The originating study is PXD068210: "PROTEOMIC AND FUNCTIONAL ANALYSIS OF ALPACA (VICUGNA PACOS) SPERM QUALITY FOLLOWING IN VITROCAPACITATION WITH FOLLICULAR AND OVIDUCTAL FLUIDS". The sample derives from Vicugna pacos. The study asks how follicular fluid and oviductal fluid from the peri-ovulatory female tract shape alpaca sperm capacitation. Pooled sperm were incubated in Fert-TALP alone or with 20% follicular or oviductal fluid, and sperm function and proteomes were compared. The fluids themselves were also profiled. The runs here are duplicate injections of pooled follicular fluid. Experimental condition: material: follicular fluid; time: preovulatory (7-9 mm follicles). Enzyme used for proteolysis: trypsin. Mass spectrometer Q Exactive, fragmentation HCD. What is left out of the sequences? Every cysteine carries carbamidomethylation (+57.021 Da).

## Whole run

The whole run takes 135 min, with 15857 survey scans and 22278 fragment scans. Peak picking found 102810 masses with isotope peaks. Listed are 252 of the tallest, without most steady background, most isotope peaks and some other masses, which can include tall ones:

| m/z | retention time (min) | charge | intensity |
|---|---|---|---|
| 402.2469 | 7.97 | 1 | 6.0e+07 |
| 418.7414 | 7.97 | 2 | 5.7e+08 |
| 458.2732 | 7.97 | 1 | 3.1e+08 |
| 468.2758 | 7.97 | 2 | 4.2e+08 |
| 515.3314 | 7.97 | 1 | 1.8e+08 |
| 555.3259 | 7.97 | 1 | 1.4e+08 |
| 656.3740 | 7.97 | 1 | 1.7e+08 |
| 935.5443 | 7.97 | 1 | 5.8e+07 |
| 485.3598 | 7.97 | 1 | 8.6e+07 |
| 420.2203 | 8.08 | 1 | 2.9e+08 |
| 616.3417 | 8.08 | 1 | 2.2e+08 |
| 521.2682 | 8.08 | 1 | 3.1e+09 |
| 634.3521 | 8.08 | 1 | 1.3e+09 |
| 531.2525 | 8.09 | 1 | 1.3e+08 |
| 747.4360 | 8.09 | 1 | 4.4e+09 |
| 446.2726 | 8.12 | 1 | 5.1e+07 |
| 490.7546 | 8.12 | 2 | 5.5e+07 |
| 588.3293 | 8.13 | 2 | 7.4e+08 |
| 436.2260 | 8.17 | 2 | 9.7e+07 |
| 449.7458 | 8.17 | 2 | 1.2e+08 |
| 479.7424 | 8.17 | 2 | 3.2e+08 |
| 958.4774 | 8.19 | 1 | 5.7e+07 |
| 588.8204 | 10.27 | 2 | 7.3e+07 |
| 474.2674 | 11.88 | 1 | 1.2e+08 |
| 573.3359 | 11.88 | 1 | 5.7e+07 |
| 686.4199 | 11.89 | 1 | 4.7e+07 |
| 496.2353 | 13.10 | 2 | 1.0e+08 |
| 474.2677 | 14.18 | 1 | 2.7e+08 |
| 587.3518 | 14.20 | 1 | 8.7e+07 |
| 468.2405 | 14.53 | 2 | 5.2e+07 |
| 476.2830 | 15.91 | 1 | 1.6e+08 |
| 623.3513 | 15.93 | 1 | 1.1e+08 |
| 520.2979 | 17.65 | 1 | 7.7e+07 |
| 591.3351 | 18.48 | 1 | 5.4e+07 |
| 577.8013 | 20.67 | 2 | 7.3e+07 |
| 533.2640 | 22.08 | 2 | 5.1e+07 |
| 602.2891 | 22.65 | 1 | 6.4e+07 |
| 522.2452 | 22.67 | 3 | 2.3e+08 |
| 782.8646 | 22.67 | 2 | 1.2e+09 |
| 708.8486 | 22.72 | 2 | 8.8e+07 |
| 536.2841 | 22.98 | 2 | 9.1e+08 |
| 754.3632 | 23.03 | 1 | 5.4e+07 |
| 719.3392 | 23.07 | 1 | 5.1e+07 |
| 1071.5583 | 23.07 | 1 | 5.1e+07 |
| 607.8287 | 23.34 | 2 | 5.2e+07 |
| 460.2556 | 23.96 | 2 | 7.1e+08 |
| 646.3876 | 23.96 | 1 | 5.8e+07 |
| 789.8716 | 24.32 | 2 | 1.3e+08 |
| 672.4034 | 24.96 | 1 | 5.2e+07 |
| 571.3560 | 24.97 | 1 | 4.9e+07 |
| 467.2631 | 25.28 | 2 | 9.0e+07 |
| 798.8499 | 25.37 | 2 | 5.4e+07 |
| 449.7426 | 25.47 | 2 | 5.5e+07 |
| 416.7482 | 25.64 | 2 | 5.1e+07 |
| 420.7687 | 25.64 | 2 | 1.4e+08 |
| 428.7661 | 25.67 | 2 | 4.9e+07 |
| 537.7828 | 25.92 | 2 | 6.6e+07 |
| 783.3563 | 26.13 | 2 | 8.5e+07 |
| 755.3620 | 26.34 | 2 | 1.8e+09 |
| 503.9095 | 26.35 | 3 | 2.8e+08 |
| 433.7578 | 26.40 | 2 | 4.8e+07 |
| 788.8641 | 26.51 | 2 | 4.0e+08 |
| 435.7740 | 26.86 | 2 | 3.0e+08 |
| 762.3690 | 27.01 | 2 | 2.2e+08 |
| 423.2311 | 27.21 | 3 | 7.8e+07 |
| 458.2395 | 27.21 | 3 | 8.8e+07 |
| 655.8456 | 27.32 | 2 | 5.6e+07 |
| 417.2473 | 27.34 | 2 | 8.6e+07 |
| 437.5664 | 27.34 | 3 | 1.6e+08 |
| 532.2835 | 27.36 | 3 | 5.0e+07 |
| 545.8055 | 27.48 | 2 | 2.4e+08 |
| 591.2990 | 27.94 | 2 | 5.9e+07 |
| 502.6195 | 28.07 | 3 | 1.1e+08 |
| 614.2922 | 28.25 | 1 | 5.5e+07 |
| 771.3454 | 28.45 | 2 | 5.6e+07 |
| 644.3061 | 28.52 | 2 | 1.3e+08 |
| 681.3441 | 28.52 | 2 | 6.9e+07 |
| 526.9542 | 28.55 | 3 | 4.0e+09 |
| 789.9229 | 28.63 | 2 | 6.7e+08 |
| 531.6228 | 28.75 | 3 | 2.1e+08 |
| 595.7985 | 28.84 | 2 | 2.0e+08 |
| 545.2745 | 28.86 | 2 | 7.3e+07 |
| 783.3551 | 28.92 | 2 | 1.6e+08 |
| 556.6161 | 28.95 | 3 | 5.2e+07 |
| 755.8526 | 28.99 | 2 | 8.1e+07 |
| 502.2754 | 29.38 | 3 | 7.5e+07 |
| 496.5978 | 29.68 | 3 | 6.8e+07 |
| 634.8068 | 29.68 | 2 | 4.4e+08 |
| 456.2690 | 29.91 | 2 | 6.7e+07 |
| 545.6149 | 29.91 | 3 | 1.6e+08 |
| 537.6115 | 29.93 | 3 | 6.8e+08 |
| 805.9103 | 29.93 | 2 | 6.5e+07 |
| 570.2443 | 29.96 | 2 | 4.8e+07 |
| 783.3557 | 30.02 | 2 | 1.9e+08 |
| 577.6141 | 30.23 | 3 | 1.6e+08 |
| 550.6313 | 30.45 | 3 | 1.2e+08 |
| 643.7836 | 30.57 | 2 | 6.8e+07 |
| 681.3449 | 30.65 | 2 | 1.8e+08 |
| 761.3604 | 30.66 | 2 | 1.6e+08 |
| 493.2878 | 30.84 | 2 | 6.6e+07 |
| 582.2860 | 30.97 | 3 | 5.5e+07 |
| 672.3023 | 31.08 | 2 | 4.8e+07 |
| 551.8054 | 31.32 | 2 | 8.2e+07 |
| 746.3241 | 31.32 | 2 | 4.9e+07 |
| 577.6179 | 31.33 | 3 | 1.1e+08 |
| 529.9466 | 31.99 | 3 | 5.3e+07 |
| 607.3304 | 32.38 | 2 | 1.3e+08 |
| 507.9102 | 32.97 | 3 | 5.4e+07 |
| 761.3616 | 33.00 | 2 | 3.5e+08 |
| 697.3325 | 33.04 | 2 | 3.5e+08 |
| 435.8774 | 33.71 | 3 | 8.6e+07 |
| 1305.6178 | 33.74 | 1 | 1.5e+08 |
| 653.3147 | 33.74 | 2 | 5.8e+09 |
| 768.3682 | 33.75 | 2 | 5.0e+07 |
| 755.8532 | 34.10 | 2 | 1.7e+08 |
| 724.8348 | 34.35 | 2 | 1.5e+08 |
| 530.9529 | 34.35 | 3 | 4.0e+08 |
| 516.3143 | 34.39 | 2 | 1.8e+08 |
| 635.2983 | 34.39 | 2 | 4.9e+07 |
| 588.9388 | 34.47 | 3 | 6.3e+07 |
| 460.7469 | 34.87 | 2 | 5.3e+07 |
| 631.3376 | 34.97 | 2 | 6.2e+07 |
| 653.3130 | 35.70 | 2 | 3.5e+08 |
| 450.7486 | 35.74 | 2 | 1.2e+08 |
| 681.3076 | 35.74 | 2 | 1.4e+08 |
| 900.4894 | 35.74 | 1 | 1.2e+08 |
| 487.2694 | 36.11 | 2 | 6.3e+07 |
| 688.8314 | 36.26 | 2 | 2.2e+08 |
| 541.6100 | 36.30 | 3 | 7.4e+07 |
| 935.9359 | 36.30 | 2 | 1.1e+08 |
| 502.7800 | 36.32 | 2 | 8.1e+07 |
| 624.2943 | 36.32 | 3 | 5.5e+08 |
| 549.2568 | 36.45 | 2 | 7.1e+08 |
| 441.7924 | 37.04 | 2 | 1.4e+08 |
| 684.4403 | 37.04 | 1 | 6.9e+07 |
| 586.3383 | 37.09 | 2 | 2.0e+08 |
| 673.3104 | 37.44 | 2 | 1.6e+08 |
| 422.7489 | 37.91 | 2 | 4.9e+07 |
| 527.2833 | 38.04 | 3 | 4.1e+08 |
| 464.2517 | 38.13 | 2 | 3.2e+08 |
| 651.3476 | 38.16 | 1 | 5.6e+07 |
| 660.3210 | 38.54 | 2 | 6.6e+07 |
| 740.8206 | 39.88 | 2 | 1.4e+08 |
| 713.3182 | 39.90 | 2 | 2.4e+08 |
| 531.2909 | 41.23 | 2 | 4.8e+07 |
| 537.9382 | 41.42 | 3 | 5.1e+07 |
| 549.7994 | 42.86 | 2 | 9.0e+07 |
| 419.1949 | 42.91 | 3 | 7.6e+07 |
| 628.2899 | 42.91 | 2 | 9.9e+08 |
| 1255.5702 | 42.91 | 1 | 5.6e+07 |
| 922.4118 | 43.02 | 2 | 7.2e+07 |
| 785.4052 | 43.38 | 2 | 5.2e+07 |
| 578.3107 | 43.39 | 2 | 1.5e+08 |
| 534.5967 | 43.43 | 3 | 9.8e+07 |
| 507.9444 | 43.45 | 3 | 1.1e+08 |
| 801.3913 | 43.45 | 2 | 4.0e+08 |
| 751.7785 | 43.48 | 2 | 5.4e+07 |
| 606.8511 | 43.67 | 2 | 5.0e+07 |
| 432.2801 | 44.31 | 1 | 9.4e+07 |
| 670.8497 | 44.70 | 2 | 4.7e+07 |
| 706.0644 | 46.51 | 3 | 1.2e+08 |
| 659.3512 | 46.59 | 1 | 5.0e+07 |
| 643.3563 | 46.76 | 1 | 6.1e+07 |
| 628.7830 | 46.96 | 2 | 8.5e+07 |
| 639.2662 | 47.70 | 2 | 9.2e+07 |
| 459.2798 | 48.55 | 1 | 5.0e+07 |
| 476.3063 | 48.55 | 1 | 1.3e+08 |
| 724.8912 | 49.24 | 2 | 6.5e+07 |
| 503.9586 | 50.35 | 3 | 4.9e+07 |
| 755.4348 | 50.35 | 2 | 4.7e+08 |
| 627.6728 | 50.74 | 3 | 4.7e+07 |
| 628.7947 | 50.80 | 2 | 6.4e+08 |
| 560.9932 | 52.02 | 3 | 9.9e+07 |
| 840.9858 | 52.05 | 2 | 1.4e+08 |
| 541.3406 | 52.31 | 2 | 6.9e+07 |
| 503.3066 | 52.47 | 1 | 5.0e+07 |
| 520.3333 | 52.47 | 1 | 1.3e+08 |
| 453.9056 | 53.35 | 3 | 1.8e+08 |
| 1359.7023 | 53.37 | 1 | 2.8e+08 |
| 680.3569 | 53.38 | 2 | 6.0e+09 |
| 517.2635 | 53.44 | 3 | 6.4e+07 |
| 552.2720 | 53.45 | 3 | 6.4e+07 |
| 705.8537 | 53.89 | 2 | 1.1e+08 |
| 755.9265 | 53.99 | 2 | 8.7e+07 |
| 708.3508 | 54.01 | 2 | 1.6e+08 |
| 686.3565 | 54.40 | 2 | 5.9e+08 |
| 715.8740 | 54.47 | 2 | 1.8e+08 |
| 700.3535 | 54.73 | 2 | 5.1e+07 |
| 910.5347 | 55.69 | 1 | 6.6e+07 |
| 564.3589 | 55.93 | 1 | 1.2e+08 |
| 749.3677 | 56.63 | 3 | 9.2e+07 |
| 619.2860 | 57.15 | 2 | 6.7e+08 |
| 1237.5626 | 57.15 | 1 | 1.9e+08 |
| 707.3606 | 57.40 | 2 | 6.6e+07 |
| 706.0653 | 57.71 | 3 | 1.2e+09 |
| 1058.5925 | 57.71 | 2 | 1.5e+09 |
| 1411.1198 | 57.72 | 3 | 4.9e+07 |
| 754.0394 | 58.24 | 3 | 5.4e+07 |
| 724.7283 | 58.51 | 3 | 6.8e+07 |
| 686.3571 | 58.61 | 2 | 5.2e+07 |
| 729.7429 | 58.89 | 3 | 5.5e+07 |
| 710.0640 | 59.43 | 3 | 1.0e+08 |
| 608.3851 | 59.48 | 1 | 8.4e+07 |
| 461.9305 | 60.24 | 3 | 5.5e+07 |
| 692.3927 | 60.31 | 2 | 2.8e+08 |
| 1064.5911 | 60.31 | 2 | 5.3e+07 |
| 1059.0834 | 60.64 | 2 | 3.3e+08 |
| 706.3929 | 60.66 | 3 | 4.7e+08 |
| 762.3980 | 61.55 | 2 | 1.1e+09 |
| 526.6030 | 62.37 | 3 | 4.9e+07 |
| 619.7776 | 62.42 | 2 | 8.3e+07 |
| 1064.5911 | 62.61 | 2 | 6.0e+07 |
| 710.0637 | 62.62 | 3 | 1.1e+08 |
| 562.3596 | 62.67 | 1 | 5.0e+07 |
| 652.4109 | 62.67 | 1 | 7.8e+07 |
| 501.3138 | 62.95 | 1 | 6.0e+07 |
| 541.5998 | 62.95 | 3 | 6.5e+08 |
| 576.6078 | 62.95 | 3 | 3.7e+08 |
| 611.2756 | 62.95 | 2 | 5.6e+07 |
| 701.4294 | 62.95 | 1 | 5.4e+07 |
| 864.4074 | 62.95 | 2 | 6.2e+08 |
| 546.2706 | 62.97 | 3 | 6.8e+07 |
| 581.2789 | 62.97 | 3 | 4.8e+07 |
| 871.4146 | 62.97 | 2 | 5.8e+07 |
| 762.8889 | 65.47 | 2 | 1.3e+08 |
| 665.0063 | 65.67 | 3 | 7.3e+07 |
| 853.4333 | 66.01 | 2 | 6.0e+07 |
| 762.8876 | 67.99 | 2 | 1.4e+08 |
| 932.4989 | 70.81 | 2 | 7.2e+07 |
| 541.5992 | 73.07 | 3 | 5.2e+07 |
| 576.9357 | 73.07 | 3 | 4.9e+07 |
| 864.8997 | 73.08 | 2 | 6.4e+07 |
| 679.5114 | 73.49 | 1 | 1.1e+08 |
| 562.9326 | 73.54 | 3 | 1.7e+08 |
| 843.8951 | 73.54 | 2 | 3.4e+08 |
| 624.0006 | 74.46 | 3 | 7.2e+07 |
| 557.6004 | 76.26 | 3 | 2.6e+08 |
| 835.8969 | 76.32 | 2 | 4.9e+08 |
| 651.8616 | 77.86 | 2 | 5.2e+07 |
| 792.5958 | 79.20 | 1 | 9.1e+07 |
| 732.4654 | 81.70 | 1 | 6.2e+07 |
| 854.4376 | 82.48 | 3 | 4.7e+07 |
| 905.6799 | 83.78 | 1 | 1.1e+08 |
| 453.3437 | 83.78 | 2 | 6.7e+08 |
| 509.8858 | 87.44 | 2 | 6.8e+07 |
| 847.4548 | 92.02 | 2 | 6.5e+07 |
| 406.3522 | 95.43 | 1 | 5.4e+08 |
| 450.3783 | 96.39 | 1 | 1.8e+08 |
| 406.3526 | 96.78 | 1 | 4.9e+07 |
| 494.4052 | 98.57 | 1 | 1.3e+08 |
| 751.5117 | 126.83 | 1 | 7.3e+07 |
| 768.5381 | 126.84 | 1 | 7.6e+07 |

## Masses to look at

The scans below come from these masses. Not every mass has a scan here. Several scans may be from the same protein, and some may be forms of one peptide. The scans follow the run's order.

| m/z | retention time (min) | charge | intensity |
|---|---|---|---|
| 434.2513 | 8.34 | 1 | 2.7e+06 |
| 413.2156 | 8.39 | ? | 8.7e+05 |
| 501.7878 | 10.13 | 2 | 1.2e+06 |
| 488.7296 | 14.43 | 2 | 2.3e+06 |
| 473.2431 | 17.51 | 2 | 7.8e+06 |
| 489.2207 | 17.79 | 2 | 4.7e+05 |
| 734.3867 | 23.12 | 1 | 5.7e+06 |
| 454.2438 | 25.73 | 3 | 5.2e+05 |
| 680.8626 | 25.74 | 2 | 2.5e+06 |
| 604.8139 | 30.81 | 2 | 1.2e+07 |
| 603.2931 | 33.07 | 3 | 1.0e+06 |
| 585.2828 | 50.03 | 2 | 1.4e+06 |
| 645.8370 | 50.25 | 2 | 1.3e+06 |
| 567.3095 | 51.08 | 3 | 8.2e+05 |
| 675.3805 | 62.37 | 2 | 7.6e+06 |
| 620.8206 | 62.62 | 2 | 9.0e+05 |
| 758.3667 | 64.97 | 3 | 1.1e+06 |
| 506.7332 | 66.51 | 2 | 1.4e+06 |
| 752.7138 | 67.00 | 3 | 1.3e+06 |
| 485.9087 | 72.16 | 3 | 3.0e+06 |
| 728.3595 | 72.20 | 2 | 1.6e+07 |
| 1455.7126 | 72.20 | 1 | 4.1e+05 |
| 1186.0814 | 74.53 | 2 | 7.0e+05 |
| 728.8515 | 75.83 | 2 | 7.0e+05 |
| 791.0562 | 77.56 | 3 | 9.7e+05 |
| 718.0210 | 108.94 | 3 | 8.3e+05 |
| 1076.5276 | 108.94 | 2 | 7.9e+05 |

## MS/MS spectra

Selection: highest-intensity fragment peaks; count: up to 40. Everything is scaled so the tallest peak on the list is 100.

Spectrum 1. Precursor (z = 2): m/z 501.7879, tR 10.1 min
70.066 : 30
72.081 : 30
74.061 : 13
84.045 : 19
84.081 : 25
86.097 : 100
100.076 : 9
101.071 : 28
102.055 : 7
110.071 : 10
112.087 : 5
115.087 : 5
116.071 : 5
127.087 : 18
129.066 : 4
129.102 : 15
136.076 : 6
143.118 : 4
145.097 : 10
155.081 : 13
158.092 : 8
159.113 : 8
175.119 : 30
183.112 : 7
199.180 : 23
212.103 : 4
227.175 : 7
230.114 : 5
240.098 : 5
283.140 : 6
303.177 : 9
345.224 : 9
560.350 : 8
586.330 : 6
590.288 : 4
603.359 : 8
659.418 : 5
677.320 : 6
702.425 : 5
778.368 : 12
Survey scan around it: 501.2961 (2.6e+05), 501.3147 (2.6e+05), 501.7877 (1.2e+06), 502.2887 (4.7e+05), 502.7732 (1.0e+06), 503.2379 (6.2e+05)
Best candidate: ATQVSK[Carbamyl]GIR
Estimated probability: 0.85
From: Gelsolin (GSN, A0A6I9I8Z0)
Fragment annotation: 175.119 y1, 345.224 y3, 603.359 y5, 702.425 y6, 158.092 y1-NH3, 586.330 y5-NH3, 155.081 b2-H2O, 283.140 b3-H2O, 145.097 a2, 212.103 internal TQ-H2O, 230.114 internal TQ, 72.081 immonium V, 74.061 immonium T, 84.045 immonium Q-NH3, 86.097 immonium L/I, 101.071 immonium Q, 112.087 immonium R-NH3

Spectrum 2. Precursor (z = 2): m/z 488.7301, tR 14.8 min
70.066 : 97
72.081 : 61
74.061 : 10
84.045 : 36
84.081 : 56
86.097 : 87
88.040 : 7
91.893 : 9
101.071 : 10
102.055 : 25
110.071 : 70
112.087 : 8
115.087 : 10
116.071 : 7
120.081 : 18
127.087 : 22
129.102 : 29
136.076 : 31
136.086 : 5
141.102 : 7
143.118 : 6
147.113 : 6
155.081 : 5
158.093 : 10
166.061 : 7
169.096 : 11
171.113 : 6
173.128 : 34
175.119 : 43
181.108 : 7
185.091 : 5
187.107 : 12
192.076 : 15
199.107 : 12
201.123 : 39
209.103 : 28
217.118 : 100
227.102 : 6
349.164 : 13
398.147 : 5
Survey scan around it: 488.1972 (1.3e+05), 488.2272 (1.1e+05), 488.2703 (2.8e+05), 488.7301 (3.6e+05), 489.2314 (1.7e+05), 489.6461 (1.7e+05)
Best candidate: LGDVECQR
Estimated probability: 0.80
From: Complement component C6 (C6, A0A6J0AMY2), if the peptide is right
Fragment annotation: 175.119 y1, 171.113 b2, 158.093 y1-NH3, 143.118 a2, 72.081 immonium V, 84.045 immonium E-H2O, 86.097 immonium L/I, 88.040 immonium D, 101.071 immonium Q, 102.055 immonium E, 112.087 immonium R-NH3

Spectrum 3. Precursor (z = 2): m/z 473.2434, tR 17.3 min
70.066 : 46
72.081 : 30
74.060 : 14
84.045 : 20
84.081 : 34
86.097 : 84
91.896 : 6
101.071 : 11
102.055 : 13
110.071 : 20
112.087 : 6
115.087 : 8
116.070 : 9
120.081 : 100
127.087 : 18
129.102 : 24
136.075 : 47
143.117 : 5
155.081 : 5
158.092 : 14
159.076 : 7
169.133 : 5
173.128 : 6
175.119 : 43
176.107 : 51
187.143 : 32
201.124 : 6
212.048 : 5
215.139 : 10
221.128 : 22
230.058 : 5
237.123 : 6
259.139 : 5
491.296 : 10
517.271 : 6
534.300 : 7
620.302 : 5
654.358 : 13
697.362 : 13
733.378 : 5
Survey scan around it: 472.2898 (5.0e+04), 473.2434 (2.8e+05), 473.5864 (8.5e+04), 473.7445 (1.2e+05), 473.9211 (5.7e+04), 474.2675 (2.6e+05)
Best candidate: FTYSK[Carbamyl]TR
Estimated probability: 0.60
Close rivals: [Carbamyl]-FTYSKTR, probability 0.05
From: Complement component C9 (C9, A0A6I9IAN7), if the peptide is right
Fragment annotation, taking the likeliest candidate: 175.119 y1, 534.300 y4, 697.362 y5, 158.092 y1-NH3, 259.139 y2-NH3, 517.271 y4-NH3, 221.128 a2, 74.060 immonium T, 112.087 immonium R-NH3, 120.081 immonium F, 136.075 immonium Y

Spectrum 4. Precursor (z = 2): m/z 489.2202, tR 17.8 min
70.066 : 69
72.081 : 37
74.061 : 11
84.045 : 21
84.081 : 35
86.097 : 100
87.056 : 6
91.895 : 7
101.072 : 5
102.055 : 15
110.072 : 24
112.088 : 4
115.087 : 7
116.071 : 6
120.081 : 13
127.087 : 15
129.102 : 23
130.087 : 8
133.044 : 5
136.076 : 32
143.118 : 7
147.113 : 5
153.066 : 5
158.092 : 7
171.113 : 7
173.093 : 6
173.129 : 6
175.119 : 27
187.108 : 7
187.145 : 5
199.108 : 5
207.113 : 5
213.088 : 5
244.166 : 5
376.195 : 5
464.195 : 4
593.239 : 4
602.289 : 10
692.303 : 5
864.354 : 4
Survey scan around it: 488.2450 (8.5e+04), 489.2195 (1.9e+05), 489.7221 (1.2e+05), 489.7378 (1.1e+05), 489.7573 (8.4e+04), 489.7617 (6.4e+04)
Best candidate: LGDVECQ[Deamidated]R
Estimated probability: 0.90
From: Complement component C6 (C6, A0A6J0AMY2)
Fragment annotation: 175.119 y1, 464.195 y3, 593.239 y4, 692.303 y5, 864.354 y7, 171.113 b2, 158.092 y1-NH3, 143.118 a2, 72.081 immonium V, 84.045 immonium E-H2O, 86.097 immonium L/I, 102.055 immonium E, 112.088 immonium R-NH3, 133.044 immonium C(cam)

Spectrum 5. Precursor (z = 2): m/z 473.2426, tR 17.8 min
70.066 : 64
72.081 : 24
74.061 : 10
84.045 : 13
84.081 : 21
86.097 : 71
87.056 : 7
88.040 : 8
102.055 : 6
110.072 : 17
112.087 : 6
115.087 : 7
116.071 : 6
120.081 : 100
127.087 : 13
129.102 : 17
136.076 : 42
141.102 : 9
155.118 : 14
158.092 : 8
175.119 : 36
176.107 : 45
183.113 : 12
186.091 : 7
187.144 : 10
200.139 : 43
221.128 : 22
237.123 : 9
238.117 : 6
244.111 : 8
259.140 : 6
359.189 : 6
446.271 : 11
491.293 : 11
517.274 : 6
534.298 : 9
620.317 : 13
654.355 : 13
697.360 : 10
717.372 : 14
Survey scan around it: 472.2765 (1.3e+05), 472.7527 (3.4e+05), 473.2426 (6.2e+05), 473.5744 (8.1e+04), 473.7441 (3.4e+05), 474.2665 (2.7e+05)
Best candidate: FTYSK[Carbamyl]TR
Estimated probability: 0.45
Close rivals: [Carbamyl]-FTYSKTR, probability 0.15
From: Complement component C9 (C9, A0A6I9IAN7), if the peptide is right
Fragment annotation, taking the likeliest candidate: 175.119 y1, 534.298 y4, 697.360 y5, 158.092 y1-NH3, 259.140 y2-NH3, 517.274 y4-NH3, 221.128 a2, 74.061 immonium T, 112.087 immonium R-NH3, 120.081 immonium F, 136.076 immonium Y

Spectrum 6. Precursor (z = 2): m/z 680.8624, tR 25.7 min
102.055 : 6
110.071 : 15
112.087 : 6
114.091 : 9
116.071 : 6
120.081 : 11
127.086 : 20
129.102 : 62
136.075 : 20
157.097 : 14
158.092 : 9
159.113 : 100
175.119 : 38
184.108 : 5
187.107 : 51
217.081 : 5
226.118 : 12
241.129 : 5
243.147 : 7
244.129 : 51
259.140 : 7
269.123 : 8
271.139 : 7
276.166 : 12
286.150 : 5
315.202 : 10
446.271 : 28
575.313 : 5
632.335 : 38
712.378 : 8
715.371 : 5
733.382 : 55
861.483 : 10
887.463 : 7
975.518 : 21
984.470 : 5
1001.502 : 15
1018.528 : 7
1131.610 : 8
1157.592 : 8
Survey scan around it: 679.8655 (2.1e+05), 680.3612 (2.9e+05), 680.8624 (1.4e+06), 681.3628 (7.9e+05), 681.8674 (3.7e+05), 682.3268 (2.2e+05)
Best candidate: SVGVNK[Carbamyl]TGEGITR
Estimated probability: 0.85
From: Kininogen-1 (KNG1, A0A6I9IV69)
Fragment annotation: 175.119 y1, 276.166 y2, 446.271 y4, 575.313 y5, 632.335 y6, 733.382 y7, 1018.528 y9, 187.107 b2, 244.129 b3, 158.092 y1-NH3, 259.140 y2-NH3, 715.371 y7-H2O, 887.463 y8-NH3, 1001.502 y9-NH3, 1157.592 y11-NH3, 226.118 b3-H2O, 159.113 a2, 129.102 internal VG-CO, 157.097 internal VG, 271.139 internal GVN, 286.150 internal NK[Carbamyl], 102.055 immonium E, 112.087 immonium R-NH3

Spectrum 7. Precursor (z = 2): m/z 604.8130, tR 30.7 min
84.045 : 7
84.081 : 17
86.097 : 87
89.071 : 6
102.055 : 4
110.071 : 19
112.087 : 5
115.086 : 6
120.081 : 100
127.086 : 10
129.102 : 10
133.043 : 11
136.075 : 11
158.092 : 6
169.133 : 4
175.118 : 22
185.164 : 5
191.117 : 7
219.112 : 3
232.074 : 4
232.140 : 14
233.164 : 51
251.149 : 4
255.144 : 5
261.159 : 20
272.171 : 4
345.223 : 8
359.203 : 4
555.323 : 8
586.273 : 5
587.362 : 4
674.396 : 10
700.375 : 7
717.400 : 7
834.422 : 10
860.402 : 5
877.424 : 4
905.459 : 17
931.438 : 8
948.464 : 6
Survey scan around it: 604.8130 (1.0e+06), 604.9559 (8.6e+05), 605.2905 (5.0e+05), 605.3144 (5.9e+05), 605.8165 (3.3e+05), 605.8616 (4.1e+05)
Best candidate: LFACSNK[Carbamyl]IGR
Estimated probability: 0.40
From: Gelsolin (GSN, A0A6I9I8Z0), if the peptide is right
Fragment annotation: 175.118 y1, 232.140 y2, 345.223 y3, 717.400 y6, 359.203 y6^2+, 877.424 y7, 948.464 y8, 261.159 b2, 158.092 y1-NH3, 700.375 y6-NH3, 860.402 y7-NH3, 931.438 y8-NH3, 233.164 a2, 191.117 internal FA-CO, 219.112 internal FA, 232.074 internal AC, 86.097 immonium L/I, 112.087 immonium R-NH3, 120.081 immonium F, 133.043 immonium C(cam)

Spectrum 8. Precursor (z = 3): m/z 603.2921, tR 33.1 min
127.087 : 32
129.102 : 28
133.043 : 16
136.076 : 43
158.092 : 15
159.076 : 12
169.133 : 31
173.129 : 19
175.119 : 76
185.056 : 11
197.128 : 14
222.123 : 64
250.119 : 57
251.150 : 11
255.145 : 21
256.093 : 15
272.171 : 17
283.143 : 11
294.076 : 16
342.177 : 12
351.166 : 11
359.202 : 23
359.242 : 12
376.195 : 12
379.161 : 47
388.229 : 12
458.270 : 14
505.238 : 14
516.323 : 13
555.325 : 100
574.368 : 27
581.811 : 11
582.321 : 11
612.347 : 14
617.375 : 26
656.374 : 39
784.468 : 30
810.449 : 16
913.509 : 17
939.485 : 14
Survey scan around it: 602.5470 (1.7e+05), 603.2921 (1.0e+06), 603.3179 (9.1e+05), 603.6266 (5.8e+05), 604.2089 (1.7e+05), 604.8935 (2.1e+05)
Best candidate: DSAQAATGECTVTVAK[Carbamyl]R
Estimated probability: 0.35
From: Kininogen-1 (KNG1, A0A6I9IV69), if the peptide is right
Fragment annotation: 175.119 y1, 516.323 y4, 617.375 y5, 158.092 y1-NH3, 185.056 b2-H2O, 256.093 b3-H2O, 133.043 immonium C(cam)

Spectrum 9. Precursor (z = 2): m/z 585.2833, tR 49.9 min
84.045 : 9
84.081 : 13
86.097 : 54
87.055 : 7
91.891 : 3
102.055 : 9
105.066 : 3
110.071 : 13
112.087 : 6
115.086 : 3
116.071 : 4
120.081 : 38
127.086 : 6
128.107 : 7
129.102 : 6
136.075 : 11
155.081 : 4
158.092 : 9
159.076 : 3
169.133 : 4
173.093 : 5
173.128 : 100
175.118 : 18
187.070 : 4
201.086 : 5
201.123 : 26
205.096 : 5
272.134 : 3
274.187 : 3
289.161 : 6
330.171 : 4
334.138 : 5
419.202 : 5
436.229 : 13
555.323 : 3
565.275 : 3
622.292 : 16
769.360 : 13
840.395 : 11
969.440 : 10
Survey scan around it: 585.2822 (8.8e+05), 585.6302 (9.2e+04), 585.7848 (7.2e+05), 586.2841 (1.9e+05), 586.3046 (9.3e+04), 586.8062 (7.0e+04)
Best candidate: SIEAFGQ[Deamidated]FGGR
Estimated probability: 0.99
From: Complement component C9 (C9, A0A6I9IAN7)
Fragment annotation: 175.118 y1, 289.161 y3, 436.229 y4, 565.275 y5, 622.292 y6, 769.360 y7, 840.395 y8, 969.440 y9, 201.123 b2, 158.092 y1-NH3, 272.134 y3-NH3, 419.202 y4-NH3, 173.128 a2, 159.076 internal GQ[Deamidated]-CO, 173.093 internal EA-CO, 187.070 internal GQ[Deamidated], 201.086 internal EA, 205.096 internal FG, 334.138 internal FGQ[Deamidated], 84.045 immonium E-H2O, 86.097 immonium L/I, 102.055 immonium E, 112.087 immonium R-NH3, 120.081 immonium F

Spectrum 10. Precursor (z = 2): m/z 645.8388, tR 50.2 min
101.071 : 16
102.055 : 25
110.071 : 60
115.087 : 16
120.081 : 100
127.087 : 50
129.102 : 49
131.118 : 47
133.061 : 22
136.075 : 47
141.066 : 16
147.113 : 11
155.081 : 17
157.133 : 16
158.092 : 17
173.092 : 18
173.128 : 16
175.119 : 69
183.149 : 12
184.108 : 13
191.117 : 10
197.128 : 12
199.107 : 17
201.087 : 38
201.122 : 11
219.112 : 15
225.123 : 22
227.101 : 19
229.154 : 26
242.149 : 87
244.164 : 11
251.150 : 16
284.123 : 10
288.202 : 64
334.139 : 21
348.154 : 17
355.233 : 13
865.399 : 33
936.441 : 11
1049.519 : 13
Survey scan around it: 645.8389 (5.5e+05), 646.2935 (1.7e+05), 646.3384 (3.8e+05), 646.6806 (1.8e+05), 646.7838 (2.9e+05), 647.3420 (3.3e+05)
Best candidate: LQLAPYSDDLR
Estimated probability: 0.99
From: Apolipoprotein A-I (APOA1, A0ABM5CMR8)
Fragment annotation: 175.119 y1, 288.202 y2, 865.399 y7, 936.441 y8, 1049.519 y9, 242.149 b2, 355.233 b3, 158.092 y1-NH3, 225.123 b2-NH3, 348.154 internal PYS, 101.071 immonium Q, 136.075 immonium Y

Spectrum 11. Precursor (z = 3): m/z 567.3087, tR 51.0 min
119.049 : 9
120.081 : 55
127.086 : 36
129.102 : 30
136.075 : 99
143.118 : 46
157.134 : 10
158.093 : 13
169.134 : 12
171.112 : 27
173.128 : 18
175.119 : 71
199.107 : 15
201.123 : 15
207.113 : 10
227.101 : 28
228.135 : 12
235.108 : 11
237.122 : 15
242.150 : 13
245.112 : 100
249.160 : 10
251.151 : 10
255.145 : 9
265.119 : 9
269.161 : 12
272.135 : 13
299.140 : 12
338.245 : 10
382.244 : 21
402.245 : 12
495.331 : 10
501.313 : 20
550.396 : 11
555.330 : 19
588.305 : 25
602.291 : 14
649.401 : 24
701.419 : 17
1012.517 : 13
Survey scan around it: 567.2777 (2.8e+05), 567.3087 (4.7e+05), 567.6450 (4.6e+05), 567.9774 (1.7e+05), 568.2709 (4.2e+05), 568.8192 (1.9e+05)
Best candidate: GLGLAYLSSHIANVER
Estimated probability: 0.70
From: Gelsolin (GSN, A0A6I9I8Z0), if the peptide is right
Fragment annotation: 175.119 y1, 588.305 y5, 1012.517 y9, 171.112 b2, 228.135 b3, 158.093 y1-NH3, 143.118 a2, 242.150 internal GLA, 136.075 immonium Y

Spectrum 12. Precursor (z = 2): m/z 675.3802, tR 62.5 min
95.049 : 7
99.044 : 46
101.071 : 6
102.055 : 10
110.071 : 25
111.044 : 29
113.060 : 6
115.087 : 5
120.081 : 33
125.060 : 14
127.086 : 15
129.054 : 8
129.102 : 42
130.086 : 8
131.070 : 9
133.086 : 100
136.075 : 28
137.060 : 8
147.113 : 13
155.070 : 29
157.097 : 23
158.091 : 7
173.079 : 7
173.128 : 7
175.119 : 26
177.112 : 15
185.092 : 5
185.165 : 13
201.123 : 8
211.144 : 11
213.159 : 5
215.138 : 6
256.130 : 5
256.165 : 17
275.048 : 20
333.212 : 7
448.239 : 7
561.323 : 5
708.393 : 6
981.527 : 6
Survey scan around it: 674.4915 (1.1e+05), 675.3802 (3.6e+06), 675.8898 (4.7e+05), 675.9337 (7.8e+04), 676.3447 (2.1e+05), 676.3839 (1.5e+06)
Best candidate: GVVLTTAFLDSVK
Estimated probability: 0.90
From: Complement component C9 (C9, A0A6I9IAN7)
Fragment annotation: 147.113 y1, 333.212 y3, 448.239 y4, 561.323 y5, 708.393 y6, 981.527 y9, 157.097 b2, 256.165 b3, 130.086 y1-NH3, 129.102 a2, 120.081 immonium F

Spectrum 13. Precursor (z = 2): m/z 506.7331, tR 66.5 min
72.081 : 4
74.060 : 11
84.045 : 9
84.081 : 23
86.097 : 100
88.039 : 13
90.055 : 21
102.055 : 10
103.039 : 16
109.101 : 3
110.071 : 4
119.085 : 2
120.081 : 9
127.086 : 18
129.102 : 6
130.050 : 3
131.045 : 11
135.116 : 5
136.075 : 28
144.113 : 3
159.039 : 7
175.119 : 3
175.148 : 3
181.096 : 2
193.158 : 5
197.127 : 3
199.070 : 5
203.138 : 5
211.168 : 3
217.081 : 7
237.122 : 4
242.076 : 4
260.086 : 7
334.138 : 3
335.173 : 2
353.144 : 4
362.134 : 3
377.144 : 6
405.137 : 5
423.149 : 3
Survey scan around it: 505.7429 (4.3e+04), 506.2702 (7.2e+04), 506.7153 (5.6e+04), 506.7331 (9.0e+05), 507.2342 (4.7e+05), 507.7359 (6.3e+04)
Best candidate: unidentified

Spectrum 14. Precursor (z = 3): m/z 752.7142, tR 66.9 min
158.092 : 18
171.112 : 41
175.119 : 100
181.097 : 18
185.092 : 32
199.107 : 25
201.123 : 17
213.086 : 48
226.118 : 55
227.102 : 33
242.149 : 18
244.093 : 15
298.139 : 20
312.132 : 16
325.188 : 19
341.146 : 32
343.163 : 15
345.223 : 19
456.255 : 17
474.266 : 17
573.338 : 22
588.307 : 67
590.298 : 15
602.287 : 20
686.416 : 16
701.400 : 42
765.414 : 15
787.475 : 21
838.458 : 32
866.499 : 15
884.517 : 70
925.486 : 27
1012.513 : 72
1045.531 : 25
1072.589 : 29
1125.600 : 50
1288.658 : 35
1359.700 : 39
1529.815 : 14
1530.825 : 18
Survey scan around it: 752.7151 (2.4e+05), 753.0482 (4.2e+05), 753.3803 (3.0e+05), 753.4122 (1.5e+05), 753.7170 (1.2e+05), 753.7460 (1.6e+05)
Best candidate: PDQTDGLGLAYLSSHIANVER
Estimated probability: 0.99
From: Gelsolin (GSN, A0A6I9I8Z0)
Fragment annotation: 175.119 y1, 588.307 y5, 701.400 y6, 838.458 y7, 925.486 y8, 1012.513 y9, 1125.600 y10, 1288.658 y11, 1359.700 y12, 1529.815 y14, 765.414 y14^2+, 213.086 b2, 341.146 b3, 158.092 y1-NH3, 185.092 a2, 171.112 internal GL, 201.123 internal LS, 242.149 internal GLA, 244.093 internal DQ, 312.132 internal SSH, 343.163 internal NVE, 1530.825 y14 iso1

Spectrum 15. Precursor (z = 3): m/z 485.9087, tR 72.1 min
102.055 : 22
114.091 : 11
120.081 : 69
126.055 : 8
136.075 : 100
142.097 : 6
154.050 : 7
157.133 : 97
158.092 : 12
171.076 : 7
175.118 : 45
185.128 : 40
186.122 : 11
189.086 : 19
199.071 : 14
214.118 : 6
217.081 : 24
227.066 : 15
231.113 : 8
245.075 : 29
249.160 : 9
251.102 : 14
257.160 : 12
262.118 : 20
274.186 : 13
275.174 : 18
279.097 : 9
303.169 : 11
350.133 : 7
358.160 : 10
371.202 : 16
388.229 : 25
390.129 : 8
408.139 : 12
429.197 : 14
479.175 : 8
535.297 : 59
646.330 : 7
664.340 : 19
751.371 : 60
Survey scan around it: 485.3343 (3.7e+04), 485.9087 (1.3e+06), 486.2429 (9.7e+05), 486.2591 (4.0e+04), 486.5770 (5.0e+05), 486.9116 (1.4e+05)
Best candidate: AIEDYISEFNVR
Estimated probability: 0.99
From: Complement component C9 (C9, A0A6I9IAN7)
Fragment annotation: 175.118 y1, 274.186 y2, 388.229 y3, 535.297 y4, 664.340 y5, 751.371 y6, 185.128 b2, 429.197 b4, 158.092 y1-NH3, 257.160 y2-NH3, 371.202 y3-NH3, 646.330 y5-H2O, 157.133 a2, 186.122 internal NV-CO, 189.086 internal SE-CO, 199.071 internal SE-H2O, 214.118 internal NV, 217.081 internal SE, 227.066 internal ED-H2O, 245.075 internal ED, 251.102 internal DY-CO, 262.118 internal FN, 279.097 internal DY, 358.160 internal IED, 390.129 internal EDY-H2O, 408.139 internal EDY, 102.055 immonium E, 120.081 immonium F, 136.075 immonium Y

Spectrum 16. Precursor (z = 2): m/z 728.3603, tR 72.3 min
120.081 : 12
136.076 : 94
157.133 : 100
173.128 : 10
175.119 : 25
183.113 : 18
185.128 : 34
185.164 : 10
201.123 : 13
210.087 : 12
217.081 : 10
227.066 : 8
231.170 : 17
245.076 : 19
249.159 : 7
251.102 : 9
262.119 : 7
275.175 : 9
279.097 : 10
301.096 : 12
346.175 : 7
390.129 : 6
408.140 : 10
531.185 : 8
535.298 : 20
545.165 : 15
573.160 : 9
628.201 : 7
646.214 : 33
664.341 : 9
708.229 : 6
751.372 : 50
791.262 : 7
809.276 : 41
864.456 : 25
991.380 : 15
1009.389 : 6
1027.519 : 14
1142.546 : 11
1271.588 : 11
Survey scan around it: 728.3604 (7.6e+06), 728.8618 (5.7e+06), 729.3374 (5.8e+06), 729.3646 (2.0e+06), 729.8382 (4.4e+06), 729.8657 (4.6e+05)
Same neutral mass as scan 15, at another charge and at about the same time. Recurring here: that scan's b2, y1, y4, y5 and y6.
Best candidate: AIEDYISEFNVR
Estimated probability: 0.99
From: Complement component C9 (C9, A0A6I9IAN7)
Fragment annotation: 175.119 y1, 535.298 y4, 664.341 y5, 751.372 y6, 864.456 y7, 1027.519 y8, 1142.546 y9, 1271.588 y10, 185.128 b2, 157.133 a2, 173.128 internal IS-CO, 183.113 internal IS-H2O, 201.123 internal IS, 217.081 internal SE, 227.066 internal ED-H2O, 245.076 internal ED, 251.102 internal DY-CO, 262.119 internal FN, 279.097 internal DY, 390.129 internal EDY-H2O, 408.140 internal EDY, 120.081 immonium F, 136.076 immonium Y

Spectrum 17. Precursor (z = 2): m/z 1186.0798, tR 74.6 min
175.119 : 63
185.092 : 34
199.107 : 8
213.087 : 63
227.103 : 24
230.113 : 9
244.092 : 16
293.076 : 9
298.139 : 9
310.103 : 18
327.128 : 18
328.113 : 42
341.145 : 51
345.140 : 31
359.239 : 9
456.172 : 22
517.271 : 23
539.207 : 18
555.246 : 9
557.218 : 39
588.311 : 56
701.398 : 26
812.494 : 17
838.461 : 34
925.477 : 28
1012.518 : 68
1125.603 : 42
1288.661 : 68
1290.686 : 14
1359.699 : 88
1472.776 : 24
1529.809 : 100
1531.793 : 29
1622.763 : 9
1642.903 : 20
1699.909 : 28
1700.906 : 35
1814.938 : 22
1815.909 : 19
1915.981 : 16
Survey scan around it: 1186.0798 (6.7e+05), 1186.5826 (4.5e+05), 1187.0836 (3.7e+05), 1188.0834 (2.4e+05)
Compared with scan 14, this peptide measures about 115.02 Da heavier. Shared peaks include that scan's y6, y7, y8, y9, y10, y11, y12 and y14. Shifted by that mass: scan 14's b2 to 328.113 (b3 here), b3 to 456.172 (b4 here).
Best candidate: DPDQTDGLGLAYLSSHIANVER
Estimated probability: 0.99
From: Gelsolin (GSN, A0A6I9I8Z0)
Fragment annotation: 175.119 y1, 517.271 y4, 588.311 y5, 701.398 y6, 838.461 y7, 925.477 y8, 1012.518 y9, 1125.603 y10, 1288.661 y11, 1359.699 y12, 1472.776 y13, 1529.809 y14, 1642.903 y15, 1699.909 y16, 1814.938 y17, 1915.981 y18, 213.087 b2, 328.113 b3, 456.172 b4, 557.218 b5, 310.103 b3-H2O, 539.207 b5-H2O, 185.092 a2, 230.113 internal QT, 244.092 internal DQ, 327.128 internal DQT-H2O, 341.145 internal PDQ, 345.140 internal DQT, 1700.906 y16 iso1

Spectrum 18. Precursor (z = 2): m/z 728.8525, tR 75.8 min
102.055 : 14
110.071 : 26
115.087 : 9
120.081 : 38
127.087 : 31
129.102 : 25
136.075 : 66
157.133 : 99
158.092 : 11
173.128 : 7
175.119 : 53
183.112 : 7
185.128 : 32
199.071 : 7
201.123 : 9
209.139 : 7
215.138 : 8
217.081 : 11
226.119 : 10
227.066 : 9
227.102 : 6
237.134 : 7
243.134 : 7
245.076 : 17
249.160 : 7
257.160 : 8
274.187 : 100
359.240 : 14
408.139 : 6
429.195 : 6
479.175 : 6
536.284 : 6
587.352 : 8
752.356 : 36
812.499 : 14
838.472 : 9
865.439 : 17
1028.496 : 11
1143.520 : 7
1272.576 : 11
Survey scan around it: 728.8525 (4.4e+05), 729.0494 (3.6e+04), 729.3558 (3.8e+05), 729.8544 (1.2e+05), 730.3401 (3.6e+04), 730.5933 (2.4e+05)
Relative to scan 16, the neutral mass is about 0.98 Da heavier. The peaks in common include scan 16's b2 and y1. Shifted by that mass: scan 16's y4 to 536.284, y6 to 752.356, y7 to 865.439, y8 to 1028.496, y9 to 1143.520.
Best candidate: AIEDYISEFN[Deamidated]VR
Estimated probability: 0.99
From: Complement component C9 (C9, A0A6I9IAN7)
Fragment annotation: 175.119 y1, 274.187 y2, 536.284 y4, 752.356 y6, 865.439 y7, 1028.496 y8, 1143.520 y9, 1272.576 y10, 185.128 b2, 429.195 b4, 158.092 y1-NH3, 257.160 y2-NH3, 157.133 a2, 173.128 internal IS-CO, 183.112 internal IS-H2O, 199.071 internal SE-H2O, 201.123 internal IS, 215.138 internal IE-CO, 217.081 internal SE, 227.066 internal ED-H2O, 243.134 internal IE, 245.076 internal ED, 408.139 internal EDY, 479.175 internal SEFN[Deamidated], 102.055 immonium E, 120.081 immonium F, 136.075 immonium Y

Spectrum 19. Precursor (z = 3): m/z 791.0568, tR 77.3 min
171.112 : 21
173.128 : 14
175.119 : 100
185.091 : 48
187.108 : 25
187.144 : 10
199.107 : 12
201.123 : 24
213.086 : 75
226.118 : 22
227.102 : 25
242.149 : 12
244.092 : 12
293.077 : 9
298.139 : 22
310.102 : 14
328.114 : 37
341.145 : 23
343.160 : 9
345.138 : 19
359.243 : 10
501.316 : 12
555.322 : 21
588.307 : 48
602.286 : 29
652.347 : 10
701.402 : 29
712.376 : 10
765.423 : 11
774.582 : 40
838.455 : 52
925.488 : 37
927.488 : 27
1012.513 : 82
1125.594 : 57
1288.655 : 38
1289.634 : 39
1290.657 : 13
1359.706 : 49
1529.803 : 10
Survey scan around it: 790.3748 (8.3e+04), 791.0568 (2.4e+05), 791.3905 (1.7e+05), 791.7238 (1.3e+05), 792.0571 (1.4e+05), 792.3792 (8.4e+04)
Same neutral mass as scan 17, at another charge, but 3 min later. Shared peaks include scan 17's y6, y7, y8, y9, y10, y11, y12 and y14.
Best candidate: DPDQTDGLGLAYLSSHIANVER
Estimated probability: 0.99
From: Gelsolin (GSN, A0A6I9I8Z0)
Fragment annotation: 175.119 y1, 588.307 y5, 701.402 y6, 838.455 y7, 925.488 y8, 1012.513 y9, 1125.594 y10, 1288.655 y11, 1359.706 y12, 1529.803 y14, 213.086 b2, 328.114 b3, 310.102 b3-H2O, 185.091 a2, 171.112 internal GL, 173.128 internal LS-CO, 201.123 internal LS, 242.149 internal GLA, 244.092 internal DQ, 341.145 internal PDQ, 343.160 internal NVE, 345.138 internal DQT

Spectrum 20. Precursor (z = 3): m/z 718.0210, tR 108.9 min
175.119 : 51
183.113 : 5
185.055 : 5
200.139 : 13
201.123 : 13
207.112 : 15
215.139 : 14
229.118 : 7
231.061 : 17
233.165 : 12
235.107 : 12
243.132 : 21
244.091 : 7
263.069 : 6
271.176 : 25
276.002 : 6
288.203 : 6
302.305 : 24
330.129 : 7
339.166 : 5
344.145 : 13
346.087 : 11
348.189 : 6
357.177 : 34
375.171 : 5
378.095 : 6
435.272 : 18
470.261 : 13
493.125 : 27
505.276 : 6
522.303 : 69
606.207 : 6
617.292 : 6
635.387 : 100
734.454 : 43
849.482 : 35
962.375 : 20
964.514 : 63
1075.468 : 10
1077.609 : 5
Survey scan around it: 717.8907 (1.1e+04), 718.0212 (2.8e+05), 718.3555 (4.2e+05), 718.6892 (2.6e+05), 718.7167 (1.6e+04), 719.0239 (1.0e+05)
Best candidate: IENIM[Oxidation]DDDLIDDVISFIR
Estimated probability: 0.99
From: Complement component C9 (C9, A0A6I9IAN7)
Fragment annotation: 175.119 y1, 288.203 y2, 435.272 y3, 522.303 y4, 635.387 y5, 734.454 y6, 849.482 y7, 964.514 y8, 243.132 b2, 357.177 b3, 470.261 b4, 617.292 b5, 962.375 b8, 1075.468 b9, 271.176 y2-NH3, 505.276 y4-NH3, 339.166 b3-H2O, 215.139 a2, 183.113 internal IS-H2O, 201.123 internal IS, 207.112 internal SF-CO, 229.118 internal DL, 231.061 internal DD, 235.107 internal SF, 244.091 internal EN, 263.069 internal M[Oxidation]D, 330.129 internal DDV, 344.145 internal DDL, 346.087 internal DDD, 348.189 internal ISF, 375.171 internal NIM[Oxidation], 378.095 internal M[Oxidation]DD, 493.125 internal M[Oxidation]DDD

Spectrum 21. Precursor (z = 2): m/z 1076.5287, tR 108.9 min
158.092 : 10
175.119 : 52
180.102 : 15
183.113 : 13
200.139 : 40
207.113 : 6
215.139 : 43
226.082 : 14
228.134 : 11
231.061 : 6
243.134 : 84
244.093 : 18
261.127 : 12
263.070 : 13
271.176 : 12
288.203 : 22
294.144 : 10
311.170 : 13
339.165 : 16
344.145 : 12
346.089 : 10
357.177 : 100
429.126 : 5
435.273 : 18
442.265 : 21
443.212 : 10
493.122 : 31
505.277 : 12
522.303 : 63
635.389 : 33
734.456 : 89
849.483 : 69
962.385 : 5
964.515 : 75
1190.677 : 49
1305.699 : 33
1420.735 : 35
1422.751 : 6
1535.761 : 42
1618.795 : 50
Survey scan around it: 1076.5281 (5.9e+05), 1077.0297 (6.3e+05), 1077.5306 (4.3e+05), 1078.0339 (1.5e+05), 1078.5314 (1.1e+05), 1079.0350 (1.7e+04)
The same neutral mass as scan 20, in a different charge state and at about the same time. Recurring here: scan 20's y1, y2, y3, y4, y5, y6, y7 and y8.
Best candidate: IENIM[Oxidation]DDDLIDDVISFIR
Estimated probability: 0.99
From: Complement component C9 (C9, A0A6I9IAN7)
Fragment annotation: 175.119 y1, 288.203 y2, 435.273 y3, 522.303 y4, 635.389 y5, 734.456 y6, 849.483 y7, 964.515 y8, 1190.677 y10, 1305.699 y11, 1420.735 y12, 1535.761 y13, 243.134 b2, 357.177 b3, 962.385 b8, 158.092 y1-NH3, 271.176 y2-NH3, 505.277 y4-NH3, 1618.795 y14-CH4SO, 339.165 b3-H2O, 215.139 a2, 200.139 internal NI-CO, 226.082 internal EN-H2O, 228.134 internal NI, 231.061 internal DD, 244.093 internal EN, 261.127 internal IM[Oxidation], 263.070 internal M[Oxidation]D, 344.145 internal DDL, 346.089 internal DDD, 443.212 internal IDDV, 493.122 internal M[Oxidation]DDD

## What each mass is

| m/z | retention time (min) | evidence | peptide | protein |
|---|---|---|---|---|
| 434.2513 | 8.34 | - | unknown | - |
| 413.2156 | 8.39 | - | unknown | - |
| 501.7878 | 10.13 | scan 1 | ATQVSK[Carbamyl]GIR | GSN |
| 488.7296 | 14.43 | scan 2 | LGDVECQR (uncertain) | Complement component C6 (A0A6J0AMY2), if the peptide is right |
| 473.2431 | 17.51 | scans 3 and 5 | FTYSK[Carbamyl]TR (uncertain) | Complement component C9 (A0A6I9IAN7), if the peptide is right |
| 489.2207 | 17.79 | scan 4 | LGDVECQ[Deamidated]R | Complement component C6 (A0A6J0AMY2) |
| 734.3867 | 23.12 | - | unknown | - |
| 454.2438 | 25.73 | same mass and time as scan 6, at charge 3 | SVGVNK[Carbamyl]TGEGITR | KNG1 |
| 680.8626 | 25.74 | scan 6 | SVGVNK[Carbamyl]TGEGITR | KNG1 |
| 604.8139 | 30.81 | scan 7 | LFACSNK[Carbamyl]IGR (only a guess) | GSN, if the peptide is right |
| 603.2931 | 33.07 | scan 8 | DSAQAATGECTVTVAK[Carbamyl]R (only a guess) | KNG1, if the peptide is right |
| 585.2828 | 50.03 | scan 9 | SIEAFGQ[Deamidated]FGGR | Complement component C9 (A0A6I9IAN7) |
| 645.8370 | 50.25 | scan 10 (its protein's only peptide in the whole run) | LQLAPYSDDLR | APOA1 (rests on one peptide) |
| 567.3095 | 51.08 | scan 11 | GLGLAYLSSHIANVER (uncertain) | GSN, if the peptide is right |
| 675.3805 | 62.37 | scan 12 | GVVLTTAFLDSVK | Complement component C9 (A0A6I9IAN7) |
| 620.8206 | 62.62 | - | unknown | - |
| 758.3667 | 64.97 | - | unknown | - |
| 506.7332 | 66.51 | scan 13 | unknown | - |
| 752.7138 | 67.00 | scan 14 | PDQTDGLGLAYLSSHIANVER | GSN |
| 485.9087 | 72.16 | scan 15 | AIEDYISEFNVR | Complement component C9 (A0A6I9IAN7) |
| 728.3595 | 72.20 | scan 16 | AIEDYISEFNVR | Complement component C9 (A0A6I9IAN7) |
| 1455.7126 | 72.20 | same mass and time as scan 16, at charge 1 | AIEDYISEFNVR | Complement component C9 (A0A6I9IAN7) |
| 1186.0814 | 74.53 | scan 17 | DPDQTDGLGLAYLSSHIANVER | GSN |
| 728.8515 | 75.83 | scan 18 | AIEDYISEFN[Deamidated]VR | Complement component C9 (A0A6I9IAN7) |
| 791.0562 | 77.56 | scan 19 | DPDQTDGLGLAYLSSHIANVER | GSN |
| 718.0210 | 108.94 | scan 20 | IENIM[Oxidation]DDDLIDDVISFIR | Complement component C9 (A0A6I9IAN7) |
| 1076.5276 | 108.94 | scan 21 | IENIM[Oxidation]DDDLIDDVISFIR | Complement component C9 (A0A6I9IAN7) |

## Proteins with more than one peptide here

- Scans 1, 14, 17 and 19: 3 peptides of Gelsolin (GSN, A0A6I9I8Z0). These scans cover residues 243-251 and 401-422 of its 785 residues. Scans 7 and 11 may belong here too.
- Scans 9, 12, 15, 16, 18, 20 and 21: 4 peptides of Complement component C9 (C9, A0A6I9IAN7). These scans cover residues 98-108, 349-361, 449-466 and 534-545 of its 619 residues. Scans 3 and 5 may belong here too.